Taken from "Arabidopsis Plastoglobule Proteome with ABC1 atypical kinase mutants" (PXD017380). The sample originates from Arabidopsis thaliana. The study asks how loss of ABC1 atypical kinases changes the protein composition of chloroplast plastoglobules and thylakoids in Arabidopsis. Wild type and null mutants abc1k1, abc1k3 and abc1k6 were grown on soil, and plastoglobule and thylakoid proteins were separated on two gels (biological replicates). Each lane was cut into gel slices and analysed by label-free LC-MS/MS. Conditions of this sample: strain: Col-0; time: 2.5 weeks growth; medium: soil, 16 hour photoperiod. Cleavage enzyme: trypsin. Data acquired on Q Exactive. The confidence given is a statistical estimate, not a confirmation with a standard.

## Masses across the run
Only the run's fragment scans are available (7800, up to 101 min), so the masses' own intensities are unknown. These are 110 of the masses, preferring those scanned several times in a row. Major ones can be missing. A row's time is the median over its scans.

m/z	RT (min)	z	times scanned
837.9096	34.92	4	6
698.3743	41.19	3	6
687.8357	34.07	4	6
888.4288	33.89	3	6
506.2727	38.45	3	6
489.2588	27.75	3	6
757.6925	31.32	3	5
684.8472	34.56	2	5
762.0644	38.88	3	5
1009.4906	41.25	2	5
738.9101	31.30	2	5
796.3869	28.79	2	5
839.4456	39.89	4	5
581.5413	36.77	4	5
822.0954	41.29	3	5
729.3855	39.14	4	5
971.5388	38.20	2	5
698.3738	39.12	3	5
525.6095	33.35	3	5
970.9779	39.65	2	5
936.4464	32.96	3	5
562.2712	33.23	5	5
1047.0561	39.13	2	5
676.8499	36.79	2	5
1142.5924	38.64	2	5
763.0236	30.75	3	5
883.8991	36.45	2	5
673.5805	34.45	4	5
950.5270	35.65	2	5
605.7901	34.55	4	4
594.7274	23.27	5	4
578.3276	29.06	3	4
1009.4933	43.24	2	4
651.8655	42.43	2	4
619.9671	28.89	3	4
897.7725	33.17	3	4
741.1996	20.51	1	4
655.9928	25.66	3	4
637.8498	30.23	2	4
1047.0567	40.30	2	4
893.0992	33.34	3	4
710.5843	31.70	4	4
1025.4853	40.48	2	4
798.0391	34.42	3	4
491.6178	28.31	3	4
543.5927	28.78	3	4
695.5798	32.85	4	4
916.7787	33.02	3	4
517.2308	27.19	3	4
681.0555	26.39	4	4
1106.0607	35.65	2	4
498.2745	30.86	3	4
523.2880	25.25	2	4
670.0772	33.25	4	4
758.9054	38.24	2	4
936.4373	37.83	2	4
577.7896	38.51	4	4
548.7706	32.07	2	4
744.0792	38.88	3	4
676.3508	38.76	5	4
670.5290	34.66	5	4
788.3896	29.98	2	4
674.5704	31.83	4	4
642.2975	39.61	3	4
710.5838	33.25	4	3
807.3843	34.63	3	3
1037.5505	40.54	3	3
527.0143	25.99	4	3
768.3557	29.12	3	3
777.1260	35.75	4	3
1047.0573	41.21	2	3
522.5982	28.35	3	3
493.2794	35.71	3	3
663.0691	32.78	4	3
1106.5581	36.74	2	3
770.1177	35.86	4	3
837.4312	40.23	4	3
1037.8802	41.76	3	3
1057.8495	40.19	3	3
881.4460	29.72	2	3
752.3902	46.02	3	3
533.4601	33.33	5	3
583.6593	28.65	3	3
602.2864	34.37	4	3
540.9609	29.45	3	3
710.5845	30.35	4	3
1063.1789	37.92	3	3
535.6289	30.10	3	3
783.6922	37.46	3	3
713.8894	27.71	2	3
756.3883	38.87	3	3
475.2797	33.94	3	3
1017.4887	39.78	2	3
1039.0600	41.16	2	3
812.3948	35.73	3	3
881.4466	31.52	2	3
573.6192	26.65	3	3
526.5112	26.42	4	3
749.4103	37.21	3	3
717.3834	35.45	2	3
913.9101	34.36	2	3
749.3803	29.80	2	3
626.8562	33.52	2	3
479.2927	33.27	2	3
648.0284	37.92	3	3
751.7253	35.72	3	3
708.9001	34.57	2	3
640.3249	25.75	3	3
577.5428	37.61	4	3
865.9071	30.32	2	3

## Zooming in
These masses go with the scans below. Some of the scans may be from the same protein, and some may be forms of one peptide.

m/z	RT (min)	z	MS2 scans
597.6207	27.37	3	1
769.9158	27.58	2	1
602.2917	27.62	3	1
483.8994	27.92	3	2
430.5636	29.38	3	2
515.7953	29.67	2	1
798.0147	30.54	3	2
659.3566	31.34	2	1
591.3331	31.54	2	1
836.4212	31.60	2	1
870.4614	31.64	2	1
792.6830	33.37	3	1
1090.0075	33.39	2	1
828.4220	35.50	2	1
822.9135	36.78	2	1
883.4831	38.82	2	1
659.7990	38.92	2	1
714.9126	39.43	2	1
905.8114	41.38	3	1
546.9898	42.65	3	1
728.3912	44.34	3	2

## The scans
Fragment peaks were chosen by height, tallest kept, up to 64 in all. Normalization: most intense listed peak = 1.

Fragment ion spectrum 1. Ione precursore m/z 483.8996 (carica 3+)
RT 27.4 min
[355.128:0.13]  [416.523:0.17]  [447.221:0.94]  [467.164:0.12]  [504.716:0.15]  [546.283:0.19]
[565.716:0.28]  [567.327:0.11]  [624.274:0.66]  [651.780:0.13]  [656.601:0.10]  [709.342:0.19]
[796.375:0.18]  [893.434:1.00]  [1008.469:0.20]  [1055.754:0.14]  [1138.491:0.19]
Labelled peaks: -
Assignment: unknown

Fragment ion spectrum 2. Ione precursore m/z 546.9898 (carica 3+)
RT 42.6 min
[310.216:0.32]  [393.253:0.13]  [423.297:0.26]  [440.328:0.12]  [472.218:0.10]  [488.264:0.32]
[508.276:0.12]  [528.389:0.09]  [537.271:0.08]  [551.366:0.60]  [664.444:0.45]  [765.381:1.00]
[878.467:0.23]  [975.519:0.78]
Labelled peaks:
| m/z | ion |
|---|---|
| 310.216 | b3 |
| 393.253 | y3 |
| 423.297 | b4 |
| 488.264 | y9²⁺ |
| 508.276 | y4 |
| 551.366 | b5 |
| 664.444 | b6 |
| 765.381 | y7 |
| 878.467 | y8 |
| 975.519 | y9 |
Assignment: PLVLQIPIGAEDVFK - 99%
Protein: Elongation factor G, chloroplastic (CPEFG, Q9SI75)

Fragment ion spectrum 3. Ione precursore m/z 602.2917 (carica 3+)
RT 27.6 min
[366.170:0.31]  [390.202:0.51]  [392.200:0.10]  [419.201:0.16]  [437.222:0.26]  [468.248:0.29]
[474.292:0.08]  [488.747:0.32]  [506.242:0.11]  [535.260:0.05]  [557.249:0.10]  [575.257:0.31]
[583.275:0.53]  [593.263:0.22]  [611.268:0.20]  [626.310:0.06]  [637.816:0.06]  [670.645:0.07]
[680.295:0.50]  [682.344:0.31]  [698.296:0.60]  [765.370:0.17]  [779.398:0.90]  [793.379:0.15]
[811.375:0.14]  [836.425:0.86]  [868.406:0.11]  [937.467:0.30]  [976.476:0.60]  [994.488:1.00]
Labelled peaks:
| m/z | ion |
|---|---|
| 390.202 | y7²⁺ |
| 437.222 | b4 |
| 468.248 | y4 |
| 488.747 | y10-H2O²⁺ |
| 583.275 | y5 |
| 611.268 | b5 |
| 682.344 | y6 |
| 698.296 | b6 |
| 779.398 | y7 |
| 811.375 | b7 |
| 836.425 | y8 |
| 868.406 | b8 |
| 937.467 | y9 |
| 976.476 | y10-H2O |
| 994.488 | y10 |
Assignment: EHVAC[+71.0371]SIGTGPVDSAYK - 50%
Protein: 2-isopropylmalate synthase 1, chloroplastic (IPMS1, Q9LPR4), if the peptide is right

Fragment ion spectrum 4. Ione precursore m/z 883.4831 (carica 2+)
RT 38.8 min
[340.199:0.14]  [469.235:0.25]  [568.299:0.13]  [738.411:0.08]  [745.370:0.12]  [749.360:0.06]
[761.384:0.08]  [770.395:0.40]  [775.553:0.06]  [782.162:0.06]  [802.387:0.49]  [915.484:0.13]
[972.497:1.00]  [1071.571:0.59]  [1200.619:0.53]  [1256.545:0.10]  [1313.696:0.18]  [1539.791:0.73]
Labelled peaks:
| m/z | ion |
|---|---|
| 469.235 | internal PEIE |
| 568.299 | internal PEIEV |
| 745.370 | y6 |
| 761.384 | y14-H2O²⁺ |
| 770.395 | y14²⁺ |
| 802.387 | y7 |
| 915.484 | y8 |
| 972.497 | y9 |
| 1071.571 | y10 |
| 1200.619 | y11 |
| 1313.696 | y12 |
| 1539.791 | y14 |
Assignment: IIPEIEVGLGPC[+57.0215]GE[+14.0157]LR - 75%; else IIPEIEVGLGPC[+57.0215]GELR[+14.0157] - 10%
Protein: Beta-amylase 2, chloroplastic (BAM2, O65258)

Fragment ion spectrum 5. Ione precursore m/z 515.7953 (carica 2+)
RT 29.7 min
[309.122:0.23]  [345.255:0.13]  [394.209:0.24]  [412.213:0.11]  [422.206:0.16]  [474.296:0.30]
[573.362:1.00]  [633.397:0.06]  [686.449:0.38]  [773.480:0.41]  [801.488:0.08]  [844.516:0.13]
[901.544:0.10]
Labelled peaks:
| m/z | ion |
|---|---|
| 345.255 | y3 |
| 474.296 | y4 |
| 573.362 | y5 |
| 686.449 | y6 |
| 773.480 | y7 |
| 844.516 | y8 |
| 901.544 | y9 |
Assignment: EGASIVEVVK - 99%
Protein: NAD-dependent malic enzyme 2, mitochondrial (NAD-ME2, Q8L7K9)

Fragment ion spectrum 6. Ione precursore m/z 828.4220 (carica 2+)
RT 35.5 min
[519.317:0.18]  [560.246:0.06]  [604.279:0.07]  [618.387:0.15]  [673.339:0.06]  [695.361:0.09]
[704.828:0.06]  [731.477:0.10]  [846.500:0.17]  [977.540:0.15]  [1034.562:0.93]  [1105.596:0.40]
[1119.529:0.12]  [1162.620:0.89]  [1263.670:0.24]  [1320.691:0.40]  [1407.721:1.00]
Labelled peaks:
| m/z | ion |
|---|---|
| 519.317 | y5 |
| 604.279 | b7-H2O |
| 618.387 | y6 |
| 695.361 | y15-H2O²⁺ |
| 731.477 | y7 |
| 846.500 | y8 |
| 977.540 | y9 |
| 1034.562 | y10 |
| 1105.596 | y11 |
| 1119.529 | b12-H2O |
| 1162.620 | y12 |
| 1263.670 | y13 |
| 1320.691 | y14 |
| 1407.721 | y15 |
Assignment: TFSGTGAGMDIVVSSVK - 99%
Protein: 2-isopropylmalate synthase 1, chloroplastic (IPMS1, Q9LPR4) (or a close relative)

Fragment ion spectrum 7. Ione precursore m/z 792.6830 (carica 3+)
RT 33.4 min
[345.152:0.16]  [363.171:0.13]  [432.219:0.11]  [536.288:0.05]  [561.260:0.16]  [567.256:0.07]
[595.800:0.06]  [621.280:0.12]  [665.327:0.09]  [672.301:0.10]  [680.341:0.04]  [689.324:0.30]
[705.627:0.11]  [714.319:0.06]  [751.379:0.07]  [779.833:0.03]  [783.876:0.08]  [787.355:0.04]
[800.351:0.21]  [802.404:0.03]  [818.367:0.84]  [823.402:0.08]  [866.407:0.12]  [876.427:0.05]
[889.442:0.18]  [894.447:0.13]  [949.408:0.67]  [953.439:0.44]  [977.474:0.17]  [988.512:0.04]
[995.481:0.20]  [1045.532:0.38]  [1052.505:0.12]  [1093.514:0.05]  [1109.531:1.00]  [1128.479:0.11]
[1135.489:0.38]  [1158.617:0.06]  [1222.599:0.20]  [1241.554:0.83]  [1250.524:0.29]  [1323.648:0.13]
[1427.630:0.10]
Labelled peaks:
| m/z | ion |
|---|---|
| 432.219 | y3 |
| 536.288 | b5 |
| 561.260 | y4 |
| 621.280 | b12²⁺ |
| 665.327 | b6 |
| 672.301 | y5-NH3 |
| 689.324 | y5 |
| 714.319 | b13²⁺ |
| 779.833 | b14²⁺ |
| 800.351 | y6-H2O |
| 818.367 | y6 |
| 823.402 | b8 |
| 876.427 | b9-H2O |
| 894.447 | b9 |
| 949.408 | y7 |
| 977.474 | b10-H2O |
| 995.481 | b10 |
| 1135.489 | y8 |
| 1241.554 | b12 |
| 1250.524 | y9 |
| 1427.630 | b13 |
Assignment: IGEVHEGTATMDWMEQEQER - 99%
Protein: Elongation factor G, chloroplastic (CPEFG, Q9SI75)
Apparently also in the isolation window: FNTIGVSDAISM[+15.9949]GTR (2+), giving b3 363.171, y5 567.256, y6 680.341, y7 751.379, y8 866.407, y9 953.439, y10 1052.505, y11 1109.531

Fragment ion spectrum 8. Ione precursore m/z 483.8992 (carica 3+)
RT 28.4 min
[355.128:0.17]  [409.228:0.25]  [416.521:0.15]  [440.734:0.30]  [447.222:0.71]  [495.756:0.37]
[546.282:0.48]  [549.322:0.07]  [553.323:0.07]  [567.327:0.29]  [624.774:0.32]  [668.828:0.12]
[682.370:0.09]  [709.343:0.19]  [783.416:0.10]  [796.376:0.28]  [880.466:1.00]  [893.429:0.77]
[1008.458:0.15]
Labelled peaks: -
Assignment: unassigned

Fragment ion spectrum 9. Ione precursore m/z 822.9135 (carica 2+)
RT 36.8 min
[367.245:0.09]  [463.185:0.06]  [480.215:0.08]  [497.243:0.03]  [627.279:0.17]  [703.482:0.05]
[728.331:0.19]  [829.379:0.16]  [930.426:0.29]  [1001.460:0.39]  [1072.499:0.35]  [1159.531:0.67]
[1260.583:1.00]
Labelled peaks:
| m/z | ion |
|---|---|
| 463.185 | y3-NH3 |
| 480.215 | y3 |
| 627.279 | y4 |
| 728.331 | y5 |
| 829.379 | y6 |
| 930.426 | y7 |
| 1001.460 | y8 |
| 1072.499 | y9 |
| 1159.531 | y10 |
| 1260.583 | y11 |
Assignment: GITITSAATTTFW[+31.9898]DK - 85%
Protein: Elongation factor G, chloroplastic (CPEFG, Q9SI75)

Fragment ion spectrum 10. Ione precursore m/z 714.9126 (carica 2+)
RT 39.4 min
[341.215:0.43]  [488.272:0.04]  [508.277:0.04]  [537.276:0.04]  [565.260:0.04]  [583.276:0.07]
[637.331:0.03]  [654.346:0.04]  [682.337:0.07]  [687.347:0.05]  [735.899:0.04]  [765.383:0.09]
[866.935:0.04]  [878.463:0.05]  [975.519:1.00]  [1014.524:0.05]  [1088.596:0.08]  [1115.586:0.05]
Against scan 2, this peptide measures about 210.14 Da lighter. Recurring here: scan 2's y4, y7, y8 and y9.
Labelled peaks:
| m/z | ion |
|---|---|
| 341.215 | b3 |
| 508.277 | y4 |
| 583.276 | internal PIGAED |
| 637.331 | y5 |
| 765.383 | y7 |
| 878.463 | y8 |
| 975.519 | y9 |
| 1088.596 | y10 |
Assignment: VLQIPIGAEDVFK - 99%
Protein: Elongation factor G, chloroplastic (CPEFG, Q9SI75)

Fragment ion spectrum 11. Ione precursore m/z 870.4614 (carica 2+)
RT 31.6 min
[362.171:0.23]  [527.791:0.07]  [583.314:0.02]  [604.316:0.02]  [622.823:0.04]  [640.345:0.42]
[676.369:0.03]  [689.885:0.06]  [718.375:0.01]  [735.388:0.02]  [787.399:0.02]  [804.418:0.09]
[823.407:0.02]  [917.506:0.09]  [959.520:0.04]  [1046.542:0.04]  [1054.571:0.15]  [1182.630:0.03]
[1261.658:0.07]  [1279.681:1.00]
Labelled peaks:
| m/z | ion |
|---|---|
| 362.171 | b3 |
| 527.791 | y9²⁺ |
| 583.314 | y10-NH3²⁺ |
| 640.345 | y11²⁺ |
| 676.369 | y6 |
| 689.885 | y12²⁺ |
| 787.399 | y7-NH3 |
| 804.418 | y7 |
| 823.407 | b7 |
| 917.506 | y8 |
| 1046.542 | b9-H2O |
| 1054.571 | y9 |
| 1182.630 | y10 |
| 1261.658 | y11-H2O |
| 1279.681 | y11 |
Assignment: FDVVPQHIQNQLSSK - 99%
Protein: Elongation factor G, chloroplastic (CPEFG, Q9SI75)

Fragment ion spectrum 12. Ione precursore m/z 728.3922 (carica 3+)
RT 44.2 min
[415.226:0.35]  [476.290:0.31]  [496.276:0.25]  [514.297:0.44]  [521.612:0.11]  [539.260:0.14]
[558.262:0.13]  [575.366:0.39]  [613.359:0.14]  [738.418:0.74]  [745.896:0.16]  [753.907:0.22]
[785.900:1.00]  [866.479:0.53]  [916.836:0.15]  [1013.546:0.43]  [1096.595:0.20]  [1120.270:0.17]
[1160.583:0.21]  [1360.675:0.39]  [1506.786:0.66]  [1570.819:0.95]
Labelled peaks:
| m/z | ion |
|---|---|
| 476.290 | y4 |
| 496.276 | b5-H2O |
| 514.297 | b5 |
| 558.262 | internal PLAEM[+15.9949] |
| 575.366 | y5 |
| 613.359 | b6 |
| 738.418 | y6 |
| 753.907 | y13-CH4SO²⁺ |
| 785.900 | y13²⁺ |
| 866.479 | y7 |
| 1013.546 | y8 |
| 1160.583 | y9 |
| 1360.675 | y11 |
| 1570.819 | y13 |
Assignment: VVDSLVPLAEM[+15.9949]FQYVSTLR - 90%
Protein: Elongation factor G, chloroplastic (CPEFG, Q9SI75)

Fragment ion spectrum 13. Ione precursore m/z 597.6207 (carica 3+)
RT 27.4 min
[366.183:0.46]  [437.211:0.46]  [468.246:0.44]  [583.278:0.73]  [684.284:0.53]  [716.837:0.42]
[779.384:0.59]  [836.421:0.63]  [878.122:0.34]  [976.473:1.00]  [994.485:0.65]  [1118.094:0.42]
Labelled peaks:
| m/z | ion |
|---|---|
| 366.183 | b3 |
| 437.211 | b4 |
| 468.246 | y4 |
| 583.278 | y5 |
| 684.284 | b6 |
| 779.384 | y7 |
| 836.421 | y8 |
| 976.473 | y10-H2O |
| 994.485 | y10 |
Assignment: EHVAC[+57.0215]SIGTGPVDSAYK - 99%
Protein: 2-isopropylmalate synthase 1, chloroplastic (IPMS1, Q9LPR4)

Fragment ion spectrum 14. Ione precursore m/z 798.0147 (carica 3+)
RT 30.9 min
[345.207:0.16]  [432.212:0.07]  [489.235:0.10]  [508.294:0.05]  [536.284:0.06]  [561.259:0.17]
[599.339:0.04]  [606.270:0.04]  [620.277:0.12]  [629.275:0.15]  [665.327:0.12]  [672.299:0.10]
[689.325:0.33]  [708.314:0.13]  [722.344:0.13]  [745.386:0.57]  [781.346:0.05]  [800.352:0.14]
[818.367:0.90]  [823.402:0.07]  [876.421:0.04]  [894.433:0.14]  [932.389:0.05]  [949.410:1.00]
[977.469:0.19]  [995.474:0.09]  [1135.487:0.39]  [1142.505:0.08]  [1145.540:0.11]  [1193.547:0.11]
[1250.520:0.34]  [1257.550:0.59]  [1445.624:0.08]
Compared with scan 7, the neutral mass is about 16.00 Da heavier. Shared peaks include that scan's b10, y3, y4, y5, y6, y7, y8 and y9. Shifted by that mass, divided by the ion's charge: that scan's b12 to 1257.550, b12²⁺ to 629.275.
Labelled peaks:
| m/z | ion |
|---|---|
| 432.212 | y3 |
| 489.235 | b10-H2O²⁺ |
| 536.284 | b5 |
| 561.259 | y4 |
| 620.277 | b12-H2O²⁺ |
| 629.275 | b12²⁺ |
| 665.327 | b6 |
| 672.299 | y5-NH3 |
| 689.325 | y5 |
| 722.344 | b7 |
| 800.352 | y6-H2O |
| 818.367 | y6 |
| 823.402 | b8 |
| 876.421 | b9-H2O |
| 894.433 | b9 |
| 932.389 | y7-NH3 |
| 949.410 | y7 |
| 977.469 | b10-H2O |
| 995.474 | b10 |
| 1135.487 | y8 |
| 1142.505 | b11 |
| 1193.547 | b12-CH4SO |
| 1250.520 | y9 |
| 1257.550 | b12 |
Assignment: IGEVHEGTATM[+15.9949]DWMEQEQER - 99%
Protein: Elongation factor G, chloroplastic (CPEFG, Q9SI75)

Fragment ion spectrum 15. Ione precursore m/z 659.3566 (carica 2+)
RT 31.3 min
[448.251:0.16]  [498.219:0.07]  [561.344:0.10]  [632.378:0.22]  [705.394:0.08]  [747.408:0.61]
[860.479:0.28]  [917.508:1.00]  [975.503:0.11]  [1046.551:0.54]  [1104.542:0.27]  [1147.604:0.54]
Labelled peaks:
| m/z | ion |
|---|---|
| 448.251 | y4 |
| 561.344 | y5 |
| 632.378 | y6 |
| 747.408 | y7 |
| 860.479 | y8 |
| 917.508 | y9 |
| 1046.551 | y10 |
| 1147.604 | y11 |
Assignment: AVTEGIDAIATTR - 99%
Protein: 2-isopropylmalate synthase 1, chloroplastic (IPMS1, Q9LPR4) (or a close relative)

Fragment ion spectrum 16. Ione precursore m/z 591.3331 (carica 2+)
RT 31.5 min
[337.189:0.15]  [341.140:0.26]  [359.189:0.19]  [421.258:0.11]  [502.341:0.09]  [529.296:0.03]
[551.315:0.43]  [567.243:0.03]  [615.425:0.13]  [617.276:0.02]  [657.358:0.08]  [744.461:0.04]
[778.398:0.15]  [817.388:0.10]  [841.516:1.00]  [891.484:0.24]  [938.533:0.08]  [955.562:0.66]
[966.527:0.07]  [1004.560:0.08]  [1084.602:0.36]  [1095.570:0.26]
Labelled peaks:
| m/z | ion |
|---|---|
| 341.140 | b3 |
| 421.258 | y7²⁺ |
| 502.341 | y4 |
| 567.243 | b5 |
| 615.425 | y5 |
| 744.461 | y6 |
| 841.516 | y7 |
| 938.533 | y8-NH3 |
| 955.562 | y8 |
| 1084.602 | y9 |
Assignment: PENPEITIIR - 99%
Protein: Elongation factor G, chloroplastic (CPEFG, Q9SI75)

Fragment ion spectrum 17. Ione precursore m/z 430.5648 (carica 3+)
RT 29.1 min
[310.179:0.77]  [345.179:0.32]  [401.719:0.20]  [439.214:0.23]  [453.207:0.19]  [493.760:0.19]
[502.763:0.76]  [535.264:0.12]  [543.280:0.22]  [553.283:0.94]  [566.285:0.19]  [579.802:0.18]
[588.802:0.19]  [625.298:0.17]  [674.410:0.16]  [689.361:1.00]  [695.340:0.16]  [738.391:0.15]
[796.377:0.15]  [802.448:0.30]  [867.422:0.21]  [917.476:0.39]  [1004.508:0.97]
Labelled peaks:
| m/z | ion |
|---|---|
| 310.179 | y2 |
| 345.179 | y5²⁺ |
| 401.719 | y6²⁺ |
| 439.214 | y3 |
| 493.760 | y8-H2O²⁺ |
| 502.763 | y8²⁺ |
| 553.283 | y9²⁺ |
| 579.802 | y10-H2O²⁺ |
| 588.802 | y10²⁺ |
| 689.361 | y5 |
| 738.391 | b7 |
| 802.448 | y6 |
| 917.476 | y7 |
| 1004.508 | y8 |
Assignment: IATSDIHLEYK - 99%
Protein: 2-isopropylmalate synthase 1, chloroplastic (IPMS1, Q9LPR4)

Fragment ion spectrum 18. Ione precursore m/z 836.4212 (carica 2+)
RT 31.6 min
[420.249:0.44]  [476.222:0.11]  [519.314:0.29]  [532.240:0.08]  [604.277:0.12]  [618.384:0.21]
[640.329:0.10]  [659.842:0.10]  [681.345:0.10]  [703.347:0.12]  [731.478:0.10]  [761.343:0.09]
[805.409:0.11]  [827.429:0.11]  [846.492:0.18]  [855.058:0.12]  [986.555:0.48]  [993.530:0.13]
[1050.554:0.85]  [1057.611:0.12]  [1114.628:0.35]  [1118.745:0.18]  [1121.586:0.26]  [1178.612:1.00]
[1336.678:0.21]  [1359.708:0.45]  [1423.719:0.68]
Compared with scan 6, this peptide measures about 16.00 Da heavier. Recurring here: scan 6's y5, y6, y7 and y8. Shifted by that mass: that scan's y9 to 993.530, y10 to 1050.554, y11 to 1121.586, y12 to 1178.612, y14 to 1336.678.
Labelled peaks:
| m/z | ion |
|---|---|
| 420.249 | y4 |
| 476.222 | b5-H2O |
| 519.314 | y5 |
| 604.277 | b7-H2O |
| 618.384 | y6 |
| 640.329 | y13²⁺ |
| 659.842 | y14-H2O²⁺ |
| 703.347 | y15-H2O²⁺ |
| 731.478 | y7 |
| 846.492 | y8 |
| 986.555 | y10-CH4SO |
| 993.530 | y9 |
| 1050.554 | y10 |
| 1121.586 | y11 |
| 1178.612 | y12 |
| 1336.678 | y14 |
| 1359.708 | y15-CH4SO |
| 1423.719 | y15 |
Assignment: TFSGTGAGM[+15.9949]DIVVSSVK - 99%
Protein: 2-isopropylmalate synthase 1, chloroplastic (IPMS1, Q9LPR4) (or a close relative)

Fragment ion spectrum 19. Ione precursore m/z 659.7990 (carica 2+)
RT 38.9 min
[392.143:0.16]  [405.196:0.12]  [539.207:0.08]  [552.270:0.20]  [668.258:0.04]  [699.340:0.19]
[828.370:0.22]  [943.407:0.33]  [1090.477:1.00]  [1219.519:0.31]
Labelled peaks:
| m/z | ion |
|---|---|
| 392.143 | internal EFD |
| 405.196 | y3 |
| 552.270 | y4 |
| 699.340 | y5 |
| 828.370 | y6 |
| 943.407 | y7 |
| 1090.477 | y8 |
| 1219.519 | y9 |
Assignment: VEFDEFFEEK - 99%
Protein: Beta-amylase 2, chloroplastic (BAM2, O65258)

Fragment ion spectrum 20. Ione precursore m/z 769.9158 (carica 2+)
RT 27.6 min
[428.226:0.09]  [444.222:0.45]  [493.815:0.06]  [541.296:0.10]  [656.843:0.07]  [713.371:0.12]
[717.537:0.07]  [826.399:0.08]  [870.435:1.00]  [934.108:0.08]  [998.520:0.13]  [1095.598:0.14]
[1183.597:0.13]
Labelled peaks:
| m/z | ion |
|---|---|
| 444.222 | y4 |
| 541.296 | b5 |
| 713.371 | y13²⁺ |
| 870.435 | y8 |
| 998.520 | y9 |
| 1095.598 | b10 |
| 1183.597 | y11 |
Assignment: ILENAKPLTDPDGR - 90%
Protein: Beta-amylase 2, chloroplastic (BAM2, O65258)

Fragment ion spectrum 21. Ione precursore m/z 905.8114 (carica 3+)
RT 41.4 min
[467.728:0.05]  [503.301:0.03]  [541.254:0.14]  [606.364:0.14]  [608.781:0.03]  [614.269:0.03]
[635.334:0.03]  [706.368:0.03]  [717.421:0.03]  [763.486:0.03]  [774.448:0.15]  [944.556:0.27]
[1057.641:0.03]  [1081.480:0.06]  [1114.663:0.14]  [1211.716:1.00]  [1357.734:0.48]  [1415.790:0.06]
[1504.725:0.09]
Labelled peaks:
| m/z | ion |
|---|---|
| 467.728 | b9²⁺ |
| 503.301 | y5 |
| 541.254 | b10²⁺ |
| 606.364 | y13²⁺ |
| 614.269 | b11-NH3²⁺ |
| 635.334 | b6 |
| 706.368 | b7 |
| 717.421 | y7 |
| 774.448 | y8 |
| 944.556 | y10 |
| 1057.641 | y11 |
| 1081.480 | b10 |
| 1114.663 | y12 |
| 1211.716 | y13 |
| 1504.725 | b13 |
Assignment: VGHVNQANNM[+15.9949]YLFPGIGLGTLLSGAR - 90%
Protein: NAD-dependent malic enzyme 2, mitochondrial (NAD-ME2, Q8L7K9)

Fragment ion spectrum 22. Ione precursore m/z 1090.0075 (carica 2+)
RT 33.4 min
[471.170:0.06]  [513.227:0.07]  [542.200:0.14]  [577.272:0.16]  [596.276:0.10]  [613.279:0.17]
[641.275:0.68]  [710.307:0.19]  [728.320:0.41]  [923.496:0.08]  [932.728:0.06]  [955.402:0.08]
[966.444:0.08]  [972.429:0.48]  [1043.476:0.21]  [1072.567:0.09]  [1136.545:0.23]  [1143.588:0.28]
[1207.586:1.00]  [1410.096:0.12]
Labelled peaks:
| m/z | ion |
|---|---|
| 471.170 | b4 |
| 542.200 | b5 |
| 613.279 | a6 |
| 641.275 | b6 |
| 955.402 | y9-NH3 |
| 966.444 | b9 |
| 972.429 | y9 |
| 1043.476 | y10 |
| 1136.545 | b11 |
| 1143.588 | b12-CH4SO |
| 1207.586 | b12 |
Assignment: M[+15.9949]HGEAVPDLGLAPGTQETNPE - 90%
Protein: Beta-amylase 2, chloroplastic (BAM2, O65258)

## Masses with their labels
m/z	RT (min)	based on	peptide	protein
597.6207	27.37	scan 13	EHVAC[+57.0215]SIGTGPVDSAYK	IPMS1
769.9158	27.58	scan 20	ILENAKPLTDPDGR	BAM2
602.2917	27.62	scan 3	EHVAC[+71.0371]SIGTGPVDSAYK (uncertain)	IPMS1, if the peptide is right
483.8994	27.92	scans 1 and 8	no label	-
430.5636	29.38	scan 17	IATSDIHLEYK	IPMS1
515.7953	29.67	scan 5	EGASIVEVVK	NAD-ME2
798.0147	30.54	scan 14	IGEVHEGTATM[+15.9949]DWMEQEQER	CPEFG
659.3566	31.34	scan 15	AVTEGIDAIATTR	IPMS1 (or a close relative)
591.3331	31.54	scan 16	PENPEITIIR	CPEFG
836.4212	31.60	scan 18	TFSGTGAGM[+15.9949]DIVVSSVK	IPMS1 (or a close relative)
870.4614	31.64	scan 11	FDVVPQHIQNQLSSK	CPEFG
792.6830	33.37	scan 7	IGEVHEGTATMDWMEQEQER	CPEFG
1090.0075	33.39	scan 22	M[+15.9949]HGEAVPDLGLAPGTQETNPE	BAM2
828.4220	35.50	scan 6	TFSGTGAGMDIVVSSVK	IPMS1 (or a close relative)
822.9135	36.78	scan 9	GITITSAATTTFW[+31.9898]DK	CPEFG
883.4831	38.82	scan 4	IIPEIEVGLGPC[+57.0215]GE[+14.0157]LR (site uncertain)	BAM2
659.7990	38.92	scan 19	VEFDEFFEEK	BAM2
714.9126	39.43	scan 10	VLQIPIGAEDVFK	CPEFG
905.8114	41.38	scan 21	VGHVNQANNM[+15.9949]YLFPGIGLGTLLSGAR	NAD-ME2
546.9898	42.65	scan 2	PLVLQIPIGAEDVFK	CPEFG
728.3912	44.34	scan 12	VVDSLVPLAEM[+15.9949]FQYVSTLR	CPEFG

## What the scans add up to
- Scans 2, 7, 9, 10, 11, 12, 14 and 16: 7 peptides of Elongation factor G, chloroplastic (CPEFG, Q9SI75). These scans cover residues 126-160, 245-259, 379-388, 729-747 and 763-777 of its 783 residues.
- Scans 4, 19, 20 and 22: 4 peptides of Beta-amylase 2, chloroplastic (BAM2, O65258). These scans cover residues 246-271, 479-492 and 522-542 of its 542 residues.
- Scans 5 and 21: 2 peptides of NAD-dependent malic enzyme 2, mitochondrial (NAD-ME2, Q8L7K9). These scans cover residues 400-409 and 487-512 of its 607 residues.
- Scans 6, 13, 15, 17 and 18: 4 peptides of 2-isopropylmalate synthase 1, chloroplastic (IPMS1, Q9LPR4). These scans cover residues 192-202, 516-532, 551-563 and 586-602 of its 631 residues. 2 of the peptides could also come from a close relative. Scan 3 may belong here too.